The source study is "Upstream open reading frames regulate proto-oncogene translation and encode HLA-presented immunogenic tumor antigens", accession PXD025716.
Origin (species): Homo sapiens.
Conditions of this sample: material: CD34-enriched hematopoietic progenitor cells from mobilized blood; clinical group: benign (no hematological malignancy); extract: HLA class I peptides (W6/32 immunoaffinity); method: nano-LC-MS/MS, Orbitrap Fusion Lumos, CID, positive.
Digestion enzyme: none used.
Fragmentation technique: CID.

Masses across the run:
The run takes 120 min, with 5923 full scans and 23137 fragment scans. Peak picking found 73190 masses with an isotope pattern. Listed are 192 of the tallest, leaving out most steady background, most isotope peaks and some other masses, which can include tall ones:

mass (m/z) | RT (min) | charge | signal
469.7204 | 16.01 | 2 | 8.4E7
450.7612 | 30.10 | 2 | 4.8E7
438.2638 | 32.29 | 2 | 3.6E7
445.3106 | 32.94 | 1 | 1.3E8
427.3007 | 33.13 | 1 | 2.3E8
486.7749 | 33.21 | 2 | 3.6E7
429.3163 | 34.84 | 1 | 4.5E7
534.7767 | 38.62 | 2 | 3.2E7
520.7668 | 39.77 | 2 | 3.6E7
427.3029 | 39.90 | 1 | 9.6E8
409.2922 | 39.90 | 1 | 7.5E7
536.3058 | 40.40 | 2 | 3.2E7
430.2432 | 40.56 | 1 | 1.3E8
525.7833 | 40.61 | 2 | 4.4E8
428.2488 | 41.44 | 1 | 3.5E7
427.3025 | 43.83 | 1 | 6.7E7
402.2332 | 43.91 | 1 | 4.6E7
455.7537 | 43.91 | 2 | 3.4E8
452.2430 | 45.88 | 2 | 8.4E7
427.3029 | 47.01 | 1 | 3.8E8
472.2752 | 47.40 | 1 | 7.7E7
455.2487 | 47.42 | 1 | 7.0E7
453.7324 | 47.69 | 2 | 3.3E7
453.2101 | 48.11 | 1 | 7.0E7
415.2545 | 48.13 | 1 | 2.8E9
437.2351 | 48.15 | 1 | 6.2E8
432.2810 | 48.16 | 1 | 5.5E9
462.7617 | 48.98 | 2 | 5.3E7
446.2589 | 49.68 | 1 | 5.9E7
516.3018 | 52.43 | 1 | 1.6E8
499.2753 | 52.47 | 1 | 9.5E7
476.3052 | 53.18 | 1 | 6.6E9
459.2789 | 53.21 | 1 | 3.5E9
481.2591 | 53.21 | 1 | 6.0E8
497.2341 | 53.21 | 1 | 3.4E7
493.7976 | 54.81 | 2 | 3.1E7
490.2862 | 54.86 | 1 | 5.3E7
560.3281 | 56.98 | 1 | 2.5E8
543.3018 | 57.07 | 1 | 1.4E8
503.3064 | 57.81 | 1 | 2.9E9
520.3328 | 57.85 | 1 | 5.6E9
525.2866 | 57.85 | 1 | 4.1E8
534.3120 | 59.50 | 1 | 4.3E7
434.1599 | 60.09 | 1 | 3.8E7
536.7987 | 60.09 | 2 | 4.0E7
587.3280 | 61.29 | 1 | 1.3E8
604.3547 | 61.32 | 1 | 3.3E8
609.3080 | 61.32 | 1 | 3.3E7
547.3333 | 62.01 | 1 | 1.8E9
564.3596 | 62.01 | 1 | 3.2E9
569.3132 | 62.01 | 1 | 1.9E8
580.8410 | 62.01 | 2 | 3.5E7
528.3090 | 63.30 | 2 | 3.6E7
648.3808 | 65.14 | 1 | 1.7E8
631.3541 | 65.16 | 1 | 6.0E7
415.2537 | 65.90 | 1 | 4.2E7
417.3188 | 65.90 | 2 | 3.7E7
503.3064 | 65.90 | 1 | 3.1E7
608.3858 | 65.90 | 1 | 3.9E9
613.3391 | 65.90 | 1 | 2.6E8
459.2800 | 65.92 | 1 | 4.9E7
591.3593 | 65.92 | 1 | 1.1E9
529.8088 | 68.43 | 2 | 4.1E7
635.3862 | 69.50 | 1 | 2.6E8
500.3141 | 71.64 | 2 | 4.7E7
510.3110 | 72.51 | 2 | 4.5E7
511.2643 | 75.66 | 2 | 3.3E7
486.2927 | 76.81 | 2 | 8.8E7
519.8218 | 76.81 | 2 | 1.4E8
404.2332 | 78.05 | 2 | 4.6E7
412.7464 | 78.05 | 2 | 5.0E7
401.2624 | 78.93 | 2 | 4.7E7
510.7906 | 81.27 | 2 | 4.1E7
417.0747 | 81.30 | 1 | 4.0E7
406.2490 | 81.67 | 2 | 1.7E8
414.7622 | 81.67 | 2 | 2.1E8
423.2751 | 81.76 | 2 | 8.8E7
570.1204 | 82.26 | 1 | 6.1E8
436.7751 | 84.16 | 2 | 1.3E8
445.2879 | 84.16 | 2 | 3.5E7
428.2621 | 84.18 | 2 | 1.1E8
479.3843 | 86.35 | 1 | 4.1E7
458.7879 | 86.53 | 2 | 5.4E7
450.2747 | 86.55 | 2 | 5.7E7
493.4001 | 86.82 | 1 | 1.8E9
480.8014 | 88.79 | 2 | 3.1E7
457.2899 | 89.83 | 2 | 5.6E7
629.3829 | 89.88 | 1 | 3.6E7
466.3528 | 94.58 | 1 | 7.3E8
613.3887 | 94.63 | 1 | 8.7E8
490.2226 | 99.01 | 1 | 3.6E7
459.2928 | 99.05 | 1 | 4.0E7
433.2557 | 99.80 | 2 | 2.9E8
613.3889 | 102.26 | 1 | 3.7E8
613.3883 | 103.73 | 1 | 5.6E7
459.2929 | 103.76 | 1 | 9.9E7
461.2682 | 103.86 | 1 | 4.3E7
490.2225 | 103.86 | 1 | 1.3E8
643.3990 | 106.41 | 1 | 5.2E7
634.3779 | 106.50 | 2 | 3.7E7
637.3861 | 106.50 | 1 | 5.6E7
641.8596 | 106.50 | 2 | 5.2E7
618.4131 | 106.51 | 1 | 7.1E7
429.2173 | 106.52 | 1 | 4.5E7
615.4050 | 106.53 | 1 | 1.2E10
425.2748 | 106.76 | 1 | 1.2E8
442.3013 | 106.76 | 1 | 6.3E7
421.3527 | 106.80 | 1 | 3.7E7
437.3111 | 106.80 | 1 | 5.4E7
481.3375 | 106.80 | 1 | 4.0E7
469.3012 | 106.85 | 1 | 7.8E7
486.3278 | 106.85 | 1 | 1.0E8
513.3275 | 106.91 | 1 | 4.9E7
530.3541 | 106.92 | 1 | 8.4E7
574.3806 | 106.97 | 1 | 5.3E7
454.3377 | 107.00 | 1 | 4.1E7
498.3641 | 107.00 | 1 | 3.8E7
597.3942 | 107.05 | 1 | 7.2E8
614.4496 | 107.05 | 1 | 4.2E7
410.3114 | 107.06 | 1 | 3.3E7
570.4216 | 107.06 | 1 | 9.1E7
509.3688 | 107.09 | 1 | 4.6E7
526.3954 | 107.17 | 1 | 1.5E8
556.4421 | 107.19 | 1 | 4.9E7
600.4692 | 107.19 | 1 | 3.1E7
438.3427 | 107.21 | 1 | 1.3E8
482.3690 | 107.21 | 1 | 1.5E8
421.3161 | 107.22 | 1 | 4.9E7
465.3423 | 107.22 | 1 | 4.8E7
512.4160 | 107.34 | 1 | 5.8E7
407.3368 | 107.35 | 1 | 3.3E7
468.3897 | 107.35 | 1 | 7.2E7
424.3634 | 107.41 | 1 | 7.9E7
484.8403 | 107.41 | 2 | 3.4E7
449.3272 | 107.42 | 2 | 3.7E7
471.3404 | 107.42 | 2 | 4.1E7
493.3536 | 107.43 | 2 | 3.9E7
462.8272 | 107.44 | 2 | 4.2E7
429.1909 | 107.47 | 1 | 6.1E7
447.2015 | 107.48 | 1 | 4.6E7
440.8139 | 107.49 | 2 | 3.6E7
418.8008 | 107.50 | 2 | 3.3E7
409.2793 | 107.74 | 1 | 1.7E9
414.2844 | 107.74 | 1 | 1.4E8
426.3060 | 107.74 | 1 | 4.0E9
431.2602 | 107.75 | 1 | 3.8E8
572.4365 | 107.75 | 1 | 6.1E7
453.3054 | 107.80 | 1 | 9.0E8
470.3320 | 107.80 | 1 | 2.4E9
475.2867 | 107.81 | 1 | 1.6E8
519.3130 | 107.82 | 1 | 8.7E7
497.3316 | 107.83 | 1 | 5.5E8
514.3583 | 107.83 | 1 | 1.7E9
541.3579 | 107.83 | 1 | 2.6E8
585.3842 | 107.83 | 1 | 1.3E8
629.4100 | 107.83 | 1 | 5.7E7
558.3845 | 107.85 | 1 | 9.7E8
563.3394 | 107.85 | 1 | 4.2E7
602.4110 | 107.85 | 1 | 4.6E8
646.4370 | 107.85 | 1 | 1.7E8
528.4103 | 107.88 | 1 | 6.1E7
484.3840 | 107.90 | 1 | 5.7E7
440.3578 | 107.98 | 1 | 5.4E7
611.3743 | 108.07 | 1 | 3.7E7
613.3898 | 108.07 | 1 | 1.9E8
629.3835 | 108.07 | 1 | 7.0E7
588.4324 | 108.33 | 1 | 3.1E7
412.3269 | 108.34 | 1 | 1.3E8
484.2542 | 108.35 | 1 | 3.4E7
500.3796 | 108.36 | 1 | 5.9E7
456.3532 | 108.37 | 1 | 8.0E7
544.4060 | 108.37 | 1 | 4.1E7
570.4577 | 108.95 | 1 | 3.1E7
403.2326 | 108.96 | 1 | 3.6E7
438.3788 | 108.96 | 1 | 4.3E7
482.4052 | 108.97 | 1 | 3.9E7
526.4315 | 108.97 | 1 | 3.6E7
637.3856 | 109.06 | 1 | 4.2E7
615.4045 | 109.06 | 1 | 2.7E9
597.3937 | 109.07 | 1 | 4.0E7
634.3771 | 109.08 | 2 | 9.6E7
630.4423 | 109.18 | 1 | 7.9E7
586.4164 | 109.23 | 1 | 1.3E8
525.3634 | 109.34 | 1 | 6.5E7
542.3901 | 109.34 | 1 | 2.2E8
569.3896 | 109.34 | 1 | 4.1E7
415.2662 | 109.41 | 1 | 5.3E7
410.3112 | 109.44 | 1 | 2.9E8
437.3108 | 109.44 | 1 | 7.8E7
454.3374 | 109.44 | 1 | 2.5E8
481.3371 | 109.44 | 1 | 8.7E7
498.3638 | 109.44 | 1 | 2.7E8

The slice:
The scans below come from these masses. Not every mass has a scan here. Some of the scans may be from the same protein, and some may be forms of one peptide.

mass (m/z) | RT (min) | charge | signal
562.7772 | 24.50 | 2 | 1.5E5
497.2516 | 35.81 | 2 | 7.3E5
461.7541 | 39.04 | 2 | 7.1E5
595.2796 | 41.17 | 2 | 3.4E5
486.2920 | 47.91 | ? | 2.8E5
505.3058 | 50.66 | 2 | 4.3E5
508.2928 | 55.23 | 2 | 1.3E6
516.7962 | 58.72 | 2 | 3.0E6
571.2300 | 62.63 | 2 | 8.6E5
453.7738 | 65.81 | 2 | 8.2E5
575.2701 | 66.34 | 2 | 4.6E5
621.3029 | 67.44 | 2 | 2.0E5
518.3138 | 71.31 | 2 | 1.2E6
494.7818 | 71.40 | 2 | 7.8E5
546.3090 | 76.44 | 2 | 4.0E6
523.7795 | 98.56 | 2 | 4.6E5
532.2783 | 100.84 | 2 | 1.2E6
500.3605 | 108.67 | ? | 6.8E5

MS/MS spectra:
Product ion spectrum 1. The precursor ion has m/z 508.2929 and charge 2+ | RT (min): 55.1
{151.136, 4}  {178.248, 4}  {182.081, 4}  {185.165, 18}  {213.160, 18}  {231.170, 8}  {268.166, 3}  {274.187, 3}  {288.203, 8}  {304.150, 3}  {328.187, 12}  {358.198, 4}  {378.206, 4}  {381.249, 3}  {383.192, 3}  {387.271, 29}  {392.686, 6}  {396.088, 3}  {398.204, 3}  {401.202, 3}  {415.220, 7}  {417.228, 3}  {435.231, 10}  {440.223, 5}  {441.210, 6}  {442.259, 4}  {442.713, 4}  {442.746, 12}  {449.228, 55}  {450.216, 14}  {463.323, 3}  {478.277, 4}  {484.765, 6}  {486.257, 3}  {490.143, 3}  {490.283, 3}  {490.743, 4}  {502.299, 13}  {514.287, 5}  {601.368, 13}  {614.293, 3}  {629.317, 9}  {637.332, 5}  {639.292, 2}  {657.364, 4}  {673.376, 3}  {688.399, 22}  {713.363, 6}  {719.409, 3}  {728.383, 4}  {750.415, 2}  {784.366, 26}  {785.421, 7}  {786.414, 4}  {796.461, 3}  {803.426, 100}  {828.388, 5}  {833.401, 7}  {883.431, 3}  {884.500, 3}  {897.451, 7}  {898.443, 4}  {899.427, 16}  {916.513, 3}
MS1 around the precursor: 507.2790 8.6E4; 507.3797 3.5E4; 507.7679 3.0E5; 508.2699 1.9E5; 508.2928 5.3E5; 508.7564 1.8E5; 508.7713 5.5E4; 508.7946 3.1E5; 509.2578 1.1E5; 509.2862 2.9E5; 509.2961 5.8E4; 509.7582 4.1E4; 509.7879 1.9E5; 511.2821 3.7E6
Ion assignments: 288.20 (y2 +RL), 387.27 (y3 +V), 502.30 (y4 +D), 601.37 (y5 +V), 688.40 (y6 +S), 803.43 (y7 +D), 916.51 (y8 +L), 213.16 (b2 +VL), 328.19 (b3 +D), 415.22 (b4 +S), 514.29 (b5 +V), 629.32 (b6 +D), 728.38 (b7 +V), 442.75 (b8^2 +R), 785.42 (y7-18), 185.17 (a2), 401.20 (int. SVDV)
Peptide matches:
1) VLDSVDVRL: 0.99
Protein: Carbohydrate sulfotransferase 14 (CHST14, Q8NCH0)
Probable co-eluting peptide: SLHDAIM[+15.9949]IV/2 at m/z 507.77, with 231.17 (y2), 378.21 (y3), 637.33 (b6), 784.37 (b7), 897.45 (b8)

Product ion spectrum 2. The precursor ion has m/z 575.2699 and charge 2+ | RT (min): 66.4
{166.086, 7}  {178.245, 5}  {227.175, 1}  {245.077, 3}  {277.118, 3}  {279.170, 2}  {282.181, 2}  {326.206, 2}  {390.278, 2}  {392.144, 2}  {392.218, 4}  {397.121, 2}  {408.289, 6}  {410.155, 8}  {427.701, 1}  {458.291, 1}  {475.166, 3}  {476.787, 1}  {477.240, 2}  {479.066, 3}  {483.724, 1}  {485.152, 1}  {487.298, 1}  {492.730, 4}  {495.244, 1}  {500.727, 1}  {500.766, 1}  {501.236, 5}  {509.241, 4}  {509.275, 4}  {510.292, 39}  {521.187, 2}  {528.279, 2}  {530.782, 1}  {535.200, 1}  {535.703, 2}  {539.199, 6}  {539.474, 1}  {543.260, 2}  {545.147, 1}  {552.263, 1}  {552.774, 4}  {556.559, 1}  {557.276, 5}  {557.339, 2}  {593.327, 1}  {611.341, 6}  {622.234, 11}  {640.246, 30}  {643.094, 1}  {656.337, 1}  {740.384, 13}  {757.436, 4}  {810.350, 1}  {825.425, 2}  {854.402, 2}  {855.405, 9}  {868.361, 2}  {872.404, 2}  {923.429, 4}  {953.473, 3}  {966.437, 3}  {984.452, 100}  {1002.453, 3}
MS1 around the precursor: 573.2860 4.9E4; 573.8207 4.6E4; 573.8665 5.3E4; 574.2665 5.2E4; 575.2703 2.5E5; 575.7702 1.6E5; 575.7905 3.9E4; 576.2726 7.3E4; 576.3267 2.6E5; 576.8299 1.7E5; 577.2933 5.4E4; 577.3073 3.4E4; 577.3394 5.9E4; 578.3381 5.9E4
Ion assignments: 166.09 (y1 +F), 410.16 (y3 +DE), 539.20 (y4 +E), 640.25 (y5 +T), 868.36 (y7 +DI), 282.18 (b3 +LPA), 510.29 (b5 +DI), 611.34 (b6 +T), 740.38 (b7 +E), 855.41 (b8 +D), 984.45 (b9 +E), 277.12 (y2-18), 392.14 (y3-18), 521.19 (y4-18), 622.23 (y5-18), 593.33 (b6-18), 966.44 (b9-18), 245.08 (int. ED), 475.17 (int. TEDE)
Peptide matches:
1) LPADITEDEF: 0.98
Protein: Splicing factor, proline- and glutamine-rich (SFPQ, P23246)

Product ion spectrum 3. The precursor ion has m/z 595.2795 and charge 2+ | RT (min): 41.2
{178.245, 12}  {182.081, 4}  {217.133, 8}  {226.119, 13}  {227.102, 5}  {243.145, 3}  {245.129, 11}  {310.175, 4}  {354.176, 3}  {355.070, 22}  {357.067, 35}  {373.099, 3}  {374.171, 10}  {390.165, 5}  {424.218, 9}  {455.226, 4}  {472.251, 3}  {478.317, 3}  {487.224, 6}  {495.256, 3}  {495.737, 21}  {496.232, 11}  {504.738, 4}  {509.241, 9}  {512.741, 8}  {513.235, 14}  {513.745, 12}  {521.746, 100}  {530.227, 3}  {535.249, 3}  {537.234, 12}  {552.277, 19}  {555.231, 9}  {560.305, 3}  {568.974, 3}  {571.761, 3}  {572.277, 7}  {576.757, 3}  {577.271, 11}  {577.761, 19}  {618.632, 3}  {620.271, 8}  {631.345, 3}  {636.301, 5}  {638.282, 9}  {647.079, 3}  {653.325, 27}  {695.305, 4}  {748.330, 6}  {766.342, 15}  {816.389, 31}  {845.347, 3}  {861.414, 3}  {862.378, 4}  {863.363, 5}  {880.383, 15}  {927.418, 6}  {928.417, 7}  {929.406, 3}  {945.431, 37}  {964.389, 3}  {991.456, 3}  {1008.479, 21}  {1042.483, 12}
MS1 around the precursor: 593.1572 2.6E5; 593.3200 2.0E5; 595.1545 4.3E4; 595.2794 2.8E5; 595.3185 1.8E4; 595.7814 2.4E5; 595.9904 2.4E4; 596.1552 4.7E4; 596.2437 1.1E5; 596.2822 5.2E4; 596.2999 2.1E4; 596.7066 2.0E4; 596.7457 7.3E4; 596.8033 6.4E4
Ion assignments: 182.08 (y1 +Y), 310.18 (y2 +K), 424.22 (y3 +N), 495.26 (y4 +A), 552.28 (y5 +G), 653.33 (y6 +T), 816.39 (y7 +Y), 945.43 (y8 +E), 1042.48 (y9 +P), 521.75 (y9^2), 245.13 (b2 +FP), 374.17 (b3 +E), 537.23 (b4 +Y), 638.28 (b5 +T), 695.31 (b6 +G), 766.34 (b7 +A), 880.38 (b8 +N), 1008.48 (b9 +K), 504.74 (b9^2), 535.25 (y5-17), 636.30 (y6-17), 927.42 (y8-18), 512.74 (y9-18^2), 513.24 (y9-17^2), 620.27 (b5-18), 748.33 (b7-18), 862.38 (b8-18), 863.36 (b8-17), 991.46 (b9-17), 495.74 (b9-18^2), 496.23 (b9-17^2), 217.13 (a2), 509.24 (a4), 227.10 (int. PE), 243.15 (int. NK), 390.17 (int. PEY)
Peptide matches:
1) FPEYTGANKY: 0.99
Protein: Guanine nucleotide-binding protein G(i) subunit alpha-2 (GNAI2, P04899)

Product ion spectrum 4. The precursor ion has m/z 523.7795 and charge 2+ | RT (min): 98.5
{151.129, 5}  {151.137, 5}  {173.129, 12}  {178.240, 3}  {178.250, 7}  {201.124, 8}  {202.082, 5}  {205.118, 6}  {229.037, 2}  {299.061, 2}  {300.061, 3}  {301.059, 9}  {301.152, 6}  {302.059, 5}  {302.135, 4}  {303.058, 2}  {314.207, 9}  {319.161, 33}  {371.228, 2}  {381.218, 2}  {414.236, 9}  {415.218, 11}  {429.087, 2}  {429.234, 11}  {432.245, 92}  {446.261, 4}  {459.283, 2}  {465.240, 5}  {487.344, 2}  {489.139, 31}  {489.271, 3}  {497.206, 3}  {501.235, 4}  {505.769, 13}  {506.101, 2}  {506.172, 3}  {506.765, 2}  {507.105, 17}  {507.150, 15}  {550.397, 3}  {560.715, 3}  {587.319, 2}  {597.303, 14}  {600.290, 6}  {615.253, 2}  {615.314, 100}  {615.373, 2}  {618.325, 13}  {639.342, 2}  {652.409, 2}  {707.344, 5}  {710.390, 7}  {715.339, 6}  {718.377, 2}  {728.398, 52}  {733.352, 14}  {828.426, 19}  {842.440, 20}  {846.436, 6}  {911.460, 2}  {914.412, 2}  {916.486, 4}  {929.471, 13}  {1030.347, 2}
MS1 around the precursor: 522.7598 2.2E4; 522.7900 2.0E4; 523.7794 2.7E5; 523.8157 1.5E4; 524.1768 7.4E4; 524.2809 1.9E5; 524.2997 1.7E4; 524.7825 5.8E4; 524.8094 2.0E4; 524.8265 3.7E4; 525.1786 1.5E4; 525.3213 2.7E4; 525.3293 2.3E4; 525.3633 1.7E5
Ion assignments: 205.12 (y2 +SV), 319.16 (y3 +N), 432.25 (y4 +L), 618.33 (y5 +W), 733.35 (y6 +D), 846.44 (y7 +I), 201.12 (b2 +SI), 314.21 (b3 +I), 429.23 (b4 +D), 615.31 (b5 +W), 728.40 (b6 +L), 842.44 (b7 +N), 929.47 (b8 +S), 301.15 (y3-18), 302.14 (y3-17), 414.24 (y4-18), 415.22 (y4-17), 715.34 (y6-18), 828.43 (y7-18), 597.30 (b5-18), 710.39 (b6-18), 911.46 (b8-18), 173.13 (a2), 587.32 (a5), 202.08 (int. NS)
Peptide matches:
1) SIIDWLNSV: 0.99
Protein: E3 ubiquitin-protein ligase RLIM (RLIM, Q9NVW2)

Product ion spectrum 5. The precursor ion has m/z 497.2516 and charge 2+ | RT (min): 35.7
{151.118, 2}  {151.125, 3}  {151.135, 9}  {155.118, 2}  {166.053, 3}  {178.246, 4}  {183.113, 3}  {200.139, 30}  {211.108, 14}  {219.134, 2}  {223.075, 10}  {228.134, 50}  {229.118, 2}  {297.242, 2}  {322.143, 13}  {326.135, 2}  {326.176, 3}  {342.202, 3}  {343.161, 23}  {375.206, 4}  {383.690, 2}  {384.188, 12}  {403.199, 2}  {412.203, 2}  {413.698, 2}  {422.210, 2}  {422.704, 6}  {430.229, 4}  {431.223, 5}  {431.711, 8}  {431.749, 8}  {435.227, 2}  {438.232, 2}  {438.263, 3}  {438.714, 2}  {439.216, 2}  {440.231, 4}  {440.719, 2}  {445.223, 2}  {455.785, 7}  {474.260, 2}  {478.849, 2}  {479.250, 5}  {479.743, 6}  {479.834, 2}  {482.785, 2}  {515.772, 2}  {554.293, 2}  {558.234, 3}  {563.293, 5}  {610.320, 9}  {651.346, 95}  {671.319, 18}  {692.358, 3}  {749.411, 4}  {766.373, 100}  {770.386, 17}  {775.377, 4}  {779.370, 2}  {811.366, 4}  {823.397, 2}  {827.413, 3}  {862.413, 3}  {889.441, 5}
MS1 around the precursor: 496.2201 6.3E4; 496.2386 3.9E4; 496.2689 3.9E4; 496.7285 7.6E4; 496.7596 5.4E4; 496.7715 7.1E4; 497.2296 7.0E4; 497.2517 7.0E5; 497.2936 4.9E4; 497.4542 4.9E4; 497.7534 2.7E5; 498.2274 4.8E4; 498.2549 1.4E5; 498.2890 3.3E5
Ion assignments: 384.19 (y3 +HEV), 554.29 (y5 +AV), 651.35 (y6 +P), 326.18 (y6^2), 766.37 (y7 +D), 383.69 (y7^2), 440.23 (y8^2 +L), 228.13 (b2 +NL), 343.16 (b3 +D), 610.32 (b6 +PAV), 438.71 (b8^2 +HE), 229.12 (y2-18), 431.22 (y8-18^2), 211.11 (b2-17), 326.14 (b3-17), 200.14 (a2), 439.22 (b8^2 iso1)
Peptide matches:
1) NLDPAVHEV: 0.99
Protein: GPN-loop GTPase 1 (GPN1, Q9HCN4)

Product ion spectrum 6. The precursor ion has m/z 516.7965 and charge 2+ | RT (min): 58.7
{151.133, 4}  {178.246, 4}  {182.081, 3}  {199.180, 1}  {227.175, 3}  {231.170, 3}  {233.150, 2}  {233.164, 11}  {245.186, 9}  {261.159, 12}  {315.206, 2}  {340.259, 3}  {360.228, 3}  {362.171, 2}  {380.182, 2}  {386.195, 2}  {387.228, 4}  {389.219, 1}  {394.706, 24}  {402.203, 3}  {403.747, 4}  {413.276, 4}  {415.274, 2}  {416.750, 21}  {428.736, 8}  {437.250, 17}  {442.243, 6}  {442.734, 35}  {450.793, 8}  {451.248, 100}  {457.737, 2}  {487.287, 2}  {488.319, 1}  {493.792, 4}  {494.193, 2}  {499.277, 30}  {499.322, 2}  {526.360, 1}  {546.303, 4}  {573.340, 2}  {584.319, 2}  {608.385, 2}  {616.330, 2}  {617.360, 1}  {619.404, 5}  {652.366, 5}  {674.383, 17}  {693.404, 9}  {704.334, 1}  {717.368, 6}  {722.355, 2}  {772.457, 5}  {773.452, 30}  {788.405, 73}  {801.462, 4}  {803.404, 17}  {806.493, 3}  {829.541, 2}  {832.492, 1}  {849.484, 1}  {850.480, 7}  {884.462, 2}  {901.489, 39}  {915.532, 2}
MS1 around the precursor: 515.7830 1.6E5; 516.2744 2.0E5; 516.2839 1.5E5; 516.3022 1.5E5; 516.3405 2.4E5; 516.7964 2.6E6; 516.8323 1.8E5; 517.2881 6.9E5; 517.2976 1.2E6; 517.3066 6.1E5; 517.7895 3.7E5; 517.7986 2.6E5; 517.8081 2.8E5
Ion assignments: 245.19 (y2 +LL), 487.29 (y5 +GNA), 616.33 (y6 +E), 546.30 (b4), 717.37 (b6 +GN), 788.41 (b7 +A), 394.71 (b7^2), 901.49 (b8 +L), 451.25 (b8^2), 227.18 (y2-18), 386.20 (b7-17^2), 884.46 (b8-17), 442.24 (b8-18^2), 442.73 (b8-17^2)
Peptide matches:
1) RLFEGNALL: 0.99
Protein: Small ribosomal subunit protein uS4 (RPS9, P46781)
Probable co-eluting peptide: FLVGERVTL/2 at m/z 517.31, with 233.15 (y2), 261.16 (b2), 360.23 (b3), 488.32 (y4), 617.36 (y5), 674.38 (y6), 773.45 (y7), 801.46 (b7)

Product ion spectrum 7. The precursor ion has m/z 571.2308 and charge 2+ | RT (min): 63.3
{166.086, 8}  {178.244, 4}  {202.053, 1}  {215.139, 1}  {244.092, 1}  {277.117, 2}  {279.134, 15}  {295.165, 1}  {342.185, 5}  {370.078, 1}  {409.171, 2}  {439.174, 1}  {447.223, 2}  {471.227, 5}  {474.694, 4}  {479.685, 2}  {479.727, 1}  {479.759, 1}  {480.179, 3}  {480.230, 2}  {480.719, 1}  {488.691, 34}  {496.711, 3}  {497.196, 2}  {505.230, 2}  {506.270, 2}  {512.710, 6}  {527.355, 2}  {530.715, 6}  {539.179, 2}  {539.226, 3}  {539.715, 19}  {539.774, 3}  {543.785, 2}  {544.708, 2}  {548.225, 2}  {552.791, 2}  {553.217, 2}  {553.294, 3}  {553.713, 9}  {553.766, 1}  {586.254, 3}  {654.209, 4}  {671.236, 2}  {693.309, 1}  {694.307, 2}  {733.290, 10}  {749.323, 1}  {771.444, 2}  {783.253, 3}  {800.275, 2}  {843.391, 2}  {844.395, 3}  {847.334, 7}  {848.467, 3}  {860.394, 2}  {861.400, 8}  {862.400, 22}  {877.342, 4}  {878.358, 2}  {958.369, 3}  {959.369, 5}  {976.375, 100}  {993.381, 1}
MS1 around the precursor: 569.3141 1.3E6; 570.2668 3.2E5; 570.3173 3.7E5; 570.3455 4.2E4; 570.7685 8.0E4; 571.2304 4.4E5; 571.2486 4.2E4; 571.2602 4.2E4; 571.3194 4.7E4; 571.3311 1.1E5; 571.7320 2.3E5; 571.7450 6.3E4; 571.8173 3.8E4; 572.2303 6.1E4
Ion assignments: 166.09 (y1 +F), 409.17 (y3 +NE), 671.24 (y5 +DM[+15.9949]), 800.28 (y6 +E), 342.19 (b3 +MPL), 471.23 (b4 +E), 586.25 (b5 +D), 733.29 (b6 +M[+15.9949]), 847.33 (b7 +N), 976.38 (b8 +E), 277.12 (y2-18), 539.18 (y4-17), 654.21 (y5-17), 783.25 (y6-17), 993.38 (y8-17), 958.37 (b8-18), 244.09 (int. NE)
Peptide matches:
1) MPLEDM[+15.9949]NEF: 0.99
Protein: Replication protein A 32 kDa subunit (RPA2, P15927)

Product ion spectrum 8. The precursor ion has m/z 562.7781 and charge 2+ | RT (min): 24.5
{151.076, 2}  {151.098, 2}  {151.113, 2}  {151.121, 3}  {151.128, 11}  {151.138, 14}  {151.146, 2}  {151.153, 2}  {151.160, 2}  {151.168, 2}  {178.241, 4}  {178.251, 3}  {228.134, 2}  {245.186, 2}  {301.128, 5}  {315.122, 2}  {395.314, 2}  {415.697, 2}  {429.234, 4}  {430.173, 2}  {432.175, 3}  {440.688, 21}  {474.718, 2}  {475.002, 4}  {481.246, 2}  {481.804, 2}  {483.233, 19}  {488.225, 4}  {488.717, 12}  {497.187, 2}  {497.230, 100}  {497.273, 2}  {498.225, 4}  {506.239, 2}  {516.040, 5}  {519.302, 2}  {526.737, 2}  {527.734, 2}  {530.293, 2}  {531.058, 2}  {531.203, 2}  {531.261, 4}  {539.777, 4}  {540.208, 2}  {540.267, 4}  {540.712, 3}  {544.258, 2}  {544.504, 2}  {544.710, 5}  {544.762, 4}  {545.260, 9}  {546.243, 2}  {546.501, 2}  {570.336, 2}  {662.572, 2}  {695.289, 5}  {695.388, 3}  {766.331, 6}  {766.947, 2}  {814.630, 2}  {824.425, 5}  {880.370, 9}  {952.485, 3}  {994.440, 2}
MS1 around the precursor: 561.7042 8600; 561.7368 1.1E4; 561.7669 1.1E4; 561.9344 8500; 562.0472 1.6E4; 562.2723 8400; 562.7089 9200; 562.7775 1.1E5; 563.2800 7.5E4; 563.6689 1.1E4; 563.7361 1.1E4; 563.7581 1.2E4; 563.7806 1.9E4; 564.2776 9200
Ion assignments: 245.19 (y2 +LL), 695.39 (y6), 824.43 (y7 +E), 481.25 (y8^2 +H), 301.13 (b2 +YH), 430.17 (b3 +E), 695.29 (b5 +HQ), 766.33 (b6 +A), 880.37 (b7 +N), 440.69 (b7^2), 497.23 (b8^2 +L), 432.18 (b7-17^2), 488.23 (b8-18^2), 488.72 (b8-17^2), 228.13 (int. NL)
Peptide matches:
1) YHEHQANLL: 0.99
Protein: Splicing factor, proline- and glutamine-rich (SFPQ, P23246)

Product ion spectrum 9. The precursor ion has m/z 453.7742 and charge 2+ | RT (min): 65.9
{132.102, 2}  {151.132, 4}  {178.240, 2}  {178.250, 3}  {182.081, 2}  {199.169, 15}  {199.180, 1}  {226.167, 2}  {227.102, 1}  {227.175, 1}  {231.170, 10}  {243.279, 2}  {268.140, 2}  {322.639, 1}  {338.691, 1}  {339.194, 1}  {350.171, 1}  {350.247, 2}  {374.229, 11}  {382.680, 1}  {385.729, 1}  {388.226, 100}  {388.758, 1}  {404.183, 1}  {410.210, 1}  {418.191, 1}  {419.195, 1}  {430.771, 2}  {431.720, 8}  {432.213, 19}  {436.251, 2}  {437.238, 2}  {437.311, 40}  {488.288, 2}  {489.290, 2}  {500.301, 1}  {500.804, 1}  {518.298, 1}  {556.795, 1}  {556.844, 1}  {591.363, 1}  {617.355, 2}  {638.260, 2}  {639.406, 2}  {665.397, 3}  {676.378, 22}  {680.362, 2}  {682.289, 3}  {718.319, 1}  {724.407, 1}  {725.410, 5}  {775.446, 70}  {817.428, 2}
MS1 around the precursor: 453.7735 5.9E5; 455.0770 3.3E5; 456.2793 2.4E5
Ion assignments: 132.10 (y1 +L), 231.17 (y2 +V), 639.41 (y6), 268.14 (b2 +[-17.0265]-QR), 676.38 (b6), 338.69 (b6^2), 775.45 (b7 +V), 388.23 (b7^2)
Peptide matches:
1) [-17.0265]-QRPPTIVL: 0.85
Protein: E3 ubiquitin-protein ligase RLIM (RLIM, Q9NVW2)

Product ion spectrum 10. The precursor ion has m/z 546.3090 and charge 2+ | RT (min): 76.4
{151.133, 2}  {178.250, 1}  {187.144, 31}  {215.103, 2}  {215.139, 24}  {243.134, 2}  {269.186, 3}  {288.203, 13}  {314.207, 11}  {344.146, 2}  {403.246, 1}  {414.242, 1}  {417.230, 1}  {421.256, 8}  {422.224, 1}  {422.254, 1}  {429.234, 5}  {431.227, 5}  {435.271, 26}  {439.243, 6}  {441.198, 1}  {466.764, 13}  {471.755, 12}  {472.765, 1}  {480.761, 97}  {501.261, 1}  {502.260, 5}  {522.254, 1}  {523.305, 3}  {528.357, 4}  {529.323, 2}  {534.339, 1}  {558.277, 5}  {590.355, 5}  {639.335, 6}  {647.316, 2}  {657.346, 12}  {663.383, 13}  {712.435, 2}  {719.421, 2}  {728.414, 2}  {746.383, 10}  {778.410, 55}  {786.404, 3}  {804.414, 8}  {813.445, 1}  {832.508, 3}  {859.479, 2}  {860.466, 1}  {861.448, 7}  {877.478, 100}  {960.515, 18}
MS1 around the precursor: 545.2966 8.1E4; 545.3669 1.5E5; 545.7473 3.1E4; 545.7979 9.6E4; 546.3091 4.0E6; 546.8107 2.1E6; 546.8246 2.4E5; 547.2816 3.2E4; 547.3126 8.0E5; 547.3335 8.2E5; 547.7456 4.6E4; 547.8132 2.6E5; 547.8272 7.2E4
Ion assignments: 288.20 (y2 +RI), 435.27 (y3 +F), 534.34 (y4 +V), 663.38 (y5 +E), 778.41 (y6 +D), 877.48 (y7 +V), 439.24 (y7^2), 215.14 (b2 +TL), 314.21 (b3 +V), 429.23 (b4 +D), 558.28 (b5 +E), 657.35 (b6 +V), 804.41 (b7 +F), 960.52 (b8 +R), 480.76 (b8^2), 639.34 (b6-18), 786.40 (b7-18), 471.76 (b8-18^2), 187.14 (a2), 215.10 (int. VD), 344.15 (int. VDE), 403.25 (int. VFR)
Peptide matches:
1) TLVDEVFRI: 0.99
Protein: Replication protein A 32 kDa subunit (RPA2, P15927)

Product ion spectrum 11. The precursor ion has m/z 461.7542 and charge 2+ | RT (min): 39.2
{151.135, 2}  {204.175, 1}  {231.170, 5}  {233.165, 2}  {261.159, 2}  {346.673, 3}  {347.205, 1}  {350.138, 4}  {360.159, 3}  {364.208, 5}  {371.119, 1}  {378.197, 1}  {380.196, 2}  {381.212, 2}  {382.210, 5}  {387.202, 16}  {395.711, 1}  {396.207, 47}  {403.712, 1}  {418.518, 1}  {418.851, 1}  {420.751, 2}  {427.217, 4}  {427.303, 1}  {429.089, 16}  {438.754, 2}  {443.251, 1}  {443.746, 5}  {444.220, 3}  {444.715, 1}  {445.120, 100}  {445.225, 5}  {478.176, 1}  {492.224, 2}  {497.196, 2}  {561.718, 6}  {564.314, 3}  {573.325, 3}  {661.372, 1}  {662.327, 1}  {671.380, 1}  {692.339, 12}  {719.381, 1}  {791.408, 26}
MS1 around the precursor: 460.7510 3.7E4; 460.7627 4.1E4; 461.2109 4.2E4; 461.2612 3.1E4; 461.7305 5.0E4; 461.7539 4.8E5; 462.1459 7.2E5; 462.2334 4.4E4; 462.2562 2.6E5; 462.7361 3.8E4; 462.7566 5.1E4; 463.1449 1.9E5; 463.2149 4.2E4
Ion assignments: 231.17 (y2 +VL), 492.22 (b4), 692.34 (b6 +SL), 346.67 (b6^2), 791.41 (b7 +V), 396.21 (b7^2), 387.20 (b7-18^2)
Peptide matches:
1) TRSM[+15.9949]SLVL: 0.85
Protein: GPN-loop GTPase 1 (GPN1, Q9HCN4)

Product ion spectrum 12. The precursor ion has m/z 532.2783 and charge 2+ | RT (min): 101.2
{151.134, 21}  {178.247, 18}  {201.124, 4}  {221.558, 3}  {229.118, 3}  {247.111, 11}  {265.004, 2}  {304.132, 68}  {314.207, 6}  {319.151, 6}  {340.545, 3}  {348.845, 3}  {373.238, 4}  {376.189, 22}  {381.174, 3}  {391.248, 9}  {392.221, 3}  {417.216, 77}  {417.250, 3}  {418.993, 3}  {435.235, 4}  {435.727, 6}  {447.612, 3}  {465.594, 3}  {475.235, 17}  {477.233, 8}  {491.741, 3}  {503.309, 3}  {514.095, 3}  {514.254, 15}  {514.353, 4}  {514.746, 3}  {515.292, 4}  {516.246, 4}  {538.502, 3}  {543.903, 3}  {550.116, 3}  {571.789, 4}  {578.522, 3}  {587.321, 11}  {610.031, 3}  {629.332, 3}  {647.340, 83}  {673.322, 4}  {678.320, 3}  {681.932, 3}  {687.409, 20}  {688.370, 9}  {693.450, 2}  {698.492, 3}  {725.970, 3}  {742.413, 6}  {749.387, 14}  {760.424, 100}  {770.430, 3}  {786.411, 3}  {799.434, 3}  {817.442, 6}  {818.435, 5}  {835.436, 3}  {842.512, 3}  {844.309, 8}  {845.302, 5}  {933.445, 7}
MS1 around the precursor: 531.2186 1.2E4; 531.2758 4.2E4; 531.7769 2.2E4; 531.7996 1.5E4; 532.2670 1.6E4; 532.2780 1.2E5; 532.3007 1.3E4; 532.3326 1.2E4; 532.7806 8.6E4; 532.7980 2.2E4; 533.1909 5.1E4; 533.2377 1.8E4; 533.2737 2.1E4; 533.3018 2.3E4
Ion assignments: 247.11 (y2 +PM), 304.13 (y3 +G), 417.22 (y4 +I), 587.32 (y6 +GL), 688.37 (y7 +T), 835.44 (y8 +F), 229.12 (b2 +DI), 376.19 (b3 +F), 477.23 (b4 +T), 647.34 (b6 +GL), 760.42 (b7 +I), 817.44 (b8 +G), 516.25 (b5-18), 629.33 (b6-18), 742.41 (b7-18), 799.43 (b8-18), 201.12 (a2)
Peptide matches:
1) DIFTGLIGPM: 0.99
Protein: Ceruloplasmin (CP, P00450)

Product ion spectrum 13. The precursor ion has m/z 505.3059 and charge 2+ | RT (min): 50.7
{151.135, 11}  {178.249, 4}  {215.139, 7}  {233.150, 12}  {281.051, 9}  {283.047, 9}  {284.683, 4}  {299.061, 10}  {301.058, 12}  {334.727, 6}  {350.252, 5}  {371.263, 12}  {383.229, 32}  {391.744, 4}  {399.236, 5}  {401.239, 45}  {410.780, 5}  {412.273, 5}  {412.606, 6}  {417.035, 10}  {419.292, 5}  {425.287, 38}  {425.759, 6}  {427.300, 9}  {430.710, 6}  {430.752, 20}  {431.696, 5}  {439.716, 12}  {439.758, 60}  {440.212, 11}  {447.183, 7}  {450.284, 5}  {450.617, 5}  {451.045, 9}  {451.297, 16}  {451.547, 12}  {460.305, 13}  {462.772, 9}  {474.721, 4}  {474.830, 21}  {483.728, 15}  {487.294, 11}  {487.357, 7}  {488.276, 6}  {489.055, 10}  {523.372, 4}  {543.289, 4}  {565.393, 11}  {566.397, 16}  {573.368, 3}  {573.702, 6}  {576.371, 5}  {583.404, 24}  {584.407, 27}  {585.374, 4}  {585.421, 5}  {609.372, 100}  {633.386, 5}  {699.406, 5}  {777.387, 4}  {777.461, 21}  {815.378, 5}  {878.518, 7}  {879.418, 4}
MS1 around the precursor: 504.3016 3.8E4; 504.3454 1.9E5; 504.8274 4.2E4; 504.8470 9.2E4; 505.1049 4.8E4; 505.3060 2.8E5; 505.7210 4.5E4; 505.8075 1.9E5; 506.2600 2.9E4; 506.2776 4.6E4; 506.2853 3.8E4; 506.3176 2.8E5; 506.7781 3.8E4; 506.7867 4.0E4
Ion assignments: 233.15 (y2 +TL), 401.24 (y4 +PA), 399.24 (b3 +LRE), 609.37 (b5 +PL), 777.46 (b7 +PA), 878.52 (b8 +T), 439.76 (b8^2), 215.14 (y2-18), 383.23 (y4-18), 430.75 (b8-18^2)
Peptide matches:
1) LREPLPATL: 0.98
Protein: RNA cytosine C(5)-methyltransferase NSUN2 (NSUN2, Q08J23)

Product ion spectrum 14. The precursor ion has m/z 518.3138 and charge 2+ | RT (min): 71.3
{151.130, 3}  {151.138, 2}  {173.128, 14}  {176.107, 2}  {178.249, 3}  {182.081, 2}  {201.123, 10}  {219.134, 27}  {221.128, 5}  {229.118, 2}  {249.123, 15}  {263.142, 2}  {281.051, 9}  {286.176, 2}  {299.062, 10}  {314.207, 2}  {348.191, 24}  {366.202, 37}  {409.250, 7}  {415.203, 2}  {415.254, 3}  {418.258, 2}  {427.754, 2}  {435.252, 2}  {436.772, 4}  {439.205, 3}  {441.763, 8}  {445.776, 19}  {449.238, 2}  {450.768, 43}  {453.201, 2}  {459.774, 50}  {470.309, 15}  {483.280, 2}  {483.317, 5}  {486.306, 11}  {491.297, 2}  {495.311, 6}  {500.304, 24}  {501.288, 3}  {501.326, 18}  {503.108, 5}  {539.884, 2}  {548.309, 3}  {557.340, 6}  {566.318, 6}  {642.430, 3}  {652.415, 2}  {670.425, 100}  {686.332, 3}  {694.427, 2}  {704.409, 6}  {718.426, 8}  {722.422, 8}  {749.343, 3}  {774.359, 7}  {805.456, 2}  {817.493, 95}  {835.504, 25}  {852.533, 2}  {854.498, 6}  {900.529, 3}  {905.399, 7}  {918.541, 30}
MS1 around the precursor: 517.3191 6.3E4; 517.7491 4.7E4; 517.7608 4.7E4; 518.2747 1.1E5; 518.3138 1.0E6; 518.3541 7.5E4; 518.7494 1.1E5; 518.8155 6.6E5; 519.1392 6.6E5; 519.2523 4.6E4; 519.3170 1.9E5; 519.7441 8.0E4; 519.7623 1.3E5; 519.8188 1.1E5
Ion assignments: 219.13 (y2 +TV), 366.20 (y3 +F), 566.32 (y5 +SI), 722.42 (y6 +R), 835.50 (y7 +L), 418.26 (y7^2), 201.12 (b2 +SL), 314.21 (b3 +L), 470.31 (b4 +R), 557.34 (b5 +S), 670.43 (b6 +I), 817.49 (b7 +F), 409.25 (b7^2), 918.54 (b8 +T), 459.77 (b8^2), 348.19 (y3-18), 548.31 (y5-18), 704.41 (y6-18), 652.42 (b6-18), 900.53 (b8-18), 450.77 (b8-18^2), 173.13 (a2), 642.43 (a6), 221.13 (int. FT-28), 249.12 (int. FT), 449.24 (int. SIFT)
Peptide matches:
1) SLLRSIFTV: 0.99
Protein: Histone acetyltransferase KAT2A (KAT2A, Q92830)

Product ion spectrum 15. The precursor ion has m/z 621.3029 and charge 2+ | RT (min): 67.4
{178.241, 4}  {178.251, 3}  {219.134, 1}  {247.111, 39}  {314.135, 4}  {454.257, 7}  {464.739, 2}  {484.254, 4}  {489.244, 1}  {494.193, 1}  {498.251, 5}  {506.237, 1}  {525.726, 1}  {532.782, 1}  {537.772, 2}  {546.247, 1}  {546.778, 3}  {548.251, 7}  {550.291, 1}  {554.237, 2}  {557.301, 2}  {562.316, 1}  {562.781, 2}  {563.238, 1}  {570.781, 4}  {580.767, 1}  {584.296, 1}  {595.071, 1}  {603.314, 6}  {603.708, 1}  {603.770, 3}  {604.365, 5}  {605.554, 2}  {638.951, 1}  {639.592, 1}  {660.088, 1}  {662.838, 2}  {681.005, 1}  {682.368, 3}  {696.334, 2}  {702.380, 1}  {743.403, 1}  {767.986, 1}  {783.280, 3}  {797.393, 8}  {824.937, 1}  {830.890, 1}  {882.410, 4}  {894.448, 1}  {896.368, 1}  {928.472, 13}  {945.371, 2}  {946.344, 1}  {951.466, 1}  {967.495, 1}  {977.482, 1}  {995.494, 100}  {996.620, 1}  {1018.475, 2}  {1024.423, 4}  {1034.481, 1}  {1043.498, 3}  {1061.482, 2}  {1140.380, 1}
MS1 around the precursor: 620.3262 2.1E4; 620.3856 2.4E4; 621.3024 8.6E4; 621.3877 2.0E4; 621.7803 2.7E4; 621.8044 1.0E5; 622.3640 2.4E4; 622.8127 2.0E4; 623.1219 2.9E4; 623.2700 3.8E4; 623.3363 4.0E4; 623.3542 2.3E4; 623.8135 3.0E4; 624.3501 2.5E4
Ion assignments: 247.11 (y2 +PM), 702.38 (y5 +RWL), 928.47 (y7 +PE), 464.74 (y7^2), 1043.50 (y8 +D), 570.78 (y9^2 +P), 314.14 (b3 +TPD), 696.33 (b6 +PER), 882.41 (b7 +W), 995.49 (b8 +L), 498.25 (b8^2), 546.78 (b9^2 +P), 977.48 (b8-18), 489.24 (b8-18^2), 537.77 (b9-18^2), 967.50 (a8), 682.37 (int. PERWL)
Peptide matches:
1) TPDPERWLPM: 0.99
Protein: Signal recognition particle subunit SRP72 (SRP72, O76094)

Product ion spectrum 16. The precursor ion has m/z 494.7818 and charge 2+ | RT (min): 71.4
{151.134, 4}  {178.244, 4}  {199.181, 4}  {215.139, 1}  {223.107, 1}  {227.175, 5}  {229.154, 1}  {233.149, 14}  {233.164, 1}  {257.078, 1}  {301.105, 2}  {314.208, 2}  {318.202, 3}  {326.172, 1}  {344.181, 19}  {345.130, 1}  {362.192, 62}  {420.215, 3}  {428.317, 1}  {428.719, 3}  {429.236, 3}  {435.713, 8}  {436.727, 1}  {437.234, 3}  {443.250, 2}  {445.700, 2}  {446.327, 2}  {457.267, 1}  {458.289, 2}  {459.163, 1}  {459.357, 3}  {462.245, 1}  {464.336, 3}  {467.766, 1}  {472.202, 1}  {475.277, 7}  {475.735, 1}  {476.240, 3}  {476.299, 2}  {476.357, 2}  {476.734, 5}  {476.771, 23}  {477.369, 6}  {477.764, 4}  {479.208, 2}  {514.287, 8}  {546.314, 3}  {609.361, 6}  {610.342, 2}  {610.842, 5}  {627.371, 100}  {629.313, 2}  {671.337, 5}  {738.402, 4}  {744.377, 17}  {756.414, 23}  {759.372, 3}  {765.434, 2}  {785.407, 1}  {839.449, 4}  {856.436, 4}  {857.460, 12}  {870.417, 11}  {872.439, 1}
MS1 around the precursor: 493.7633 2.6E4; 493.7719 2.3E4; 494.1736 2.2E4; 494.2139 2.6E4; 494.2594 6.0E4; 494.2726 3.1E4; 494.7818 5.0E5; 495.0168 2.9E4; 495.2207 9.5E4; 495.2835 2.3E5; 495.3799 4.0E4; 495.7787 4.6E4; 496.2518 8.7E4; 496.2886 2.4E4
Ion assignments: 233.15 (y2 +TL), 362.19 (y3 +E), 475.28 (y4 +L), 546.31 (y5 +A), 227.18 (b2 +IL), 314.21 (b3 +S), 443.25 (b4 +E), 514.29 (b5 +A), 627.37 (b6 +L), 756.41 (b7 +E), 857.46 (b8 +T), 215.14 (y2-18), 344.18 (y3-18), 457.27 (y4-18), 744.38 (y7-18), 609.36 (b6-18), 738.40 (b7-18), 839.45 (b8-18), 199.18 (a2)
Peptide matches:
1) ILSEALETL: 0.99
Protein: Oxysterol-binding protein-related protein 1 (OSBPL1A, Q9BXW6)

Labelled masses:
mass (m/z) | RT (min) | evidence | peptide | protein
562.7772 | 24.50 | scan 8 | YHEHQANLL | SFPQ
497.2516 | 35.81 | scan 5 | NLDPAVHEV | GPN1
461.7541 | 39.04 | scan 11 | TRSM[+15.9949]SLVL | GPN1
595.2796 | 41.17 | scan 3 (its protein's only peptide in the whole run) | FPEYTGANKY | GNAI2 (rests on one peptide)
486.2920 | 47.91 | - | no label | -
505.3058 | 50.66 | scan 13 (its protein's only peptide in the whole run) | LREPLPATL | NSUN2 (rests on one peptide)
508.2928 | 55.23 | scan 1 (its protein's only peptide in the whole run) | VLDSVDVRL | CHST14 (rests on one peptide)
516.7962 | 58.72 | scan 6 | RLFEGNALL | RPS9
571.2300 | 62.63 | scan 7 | MPLEDM[+15.9949]NEF | RPA2
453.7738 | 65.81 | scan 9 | [-17.0265]-QRPPTIVL | RLIM
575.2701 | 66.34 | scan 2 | LPADITEDEF | SFPQ
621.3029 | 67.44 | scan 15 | TPDPERWLPM | SRP72
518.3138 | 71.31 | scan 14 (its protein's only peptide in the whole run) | SLLRSIFTV | KAT2A (rests on one peptide)
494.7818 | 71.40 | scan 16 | ILSEALETL | OSBPL1A
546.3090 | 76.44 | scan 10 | TLVDEVFRI | RPA2
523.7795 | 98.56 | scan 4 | SIIDWLNSV | RLIM
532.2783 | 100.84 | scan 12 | DIFTGLIGPM | CP
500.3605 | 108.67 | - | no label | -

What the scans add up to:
- Scans 2 and 8: 2 peptides of Splicing factor, proline- and glutamine-rich (SFPQ, P23246). These scans cover residues 304-313 and 527-535 of its 707 residues.
- Scans 4 and 9: 2 peptides of E3 ubiquitin-protein ligase RLIM (RLIM, Q9NVW2). These scans cover residues 97-105 and 314-321 of its 624 residues.
- Scans 5 and 11: 2 peptides of GPN-loop GTPase 1 (GPN1, Q9HCN4). These scans cover residues 54-62 and 224-231 of its 374 residues.
- Scans 7 and 10: 2 peptides of Replication protein A 32 kDa subunit (RPA2, P15927). These scans cover residues 58-66 and 147-155 of its 270 residues.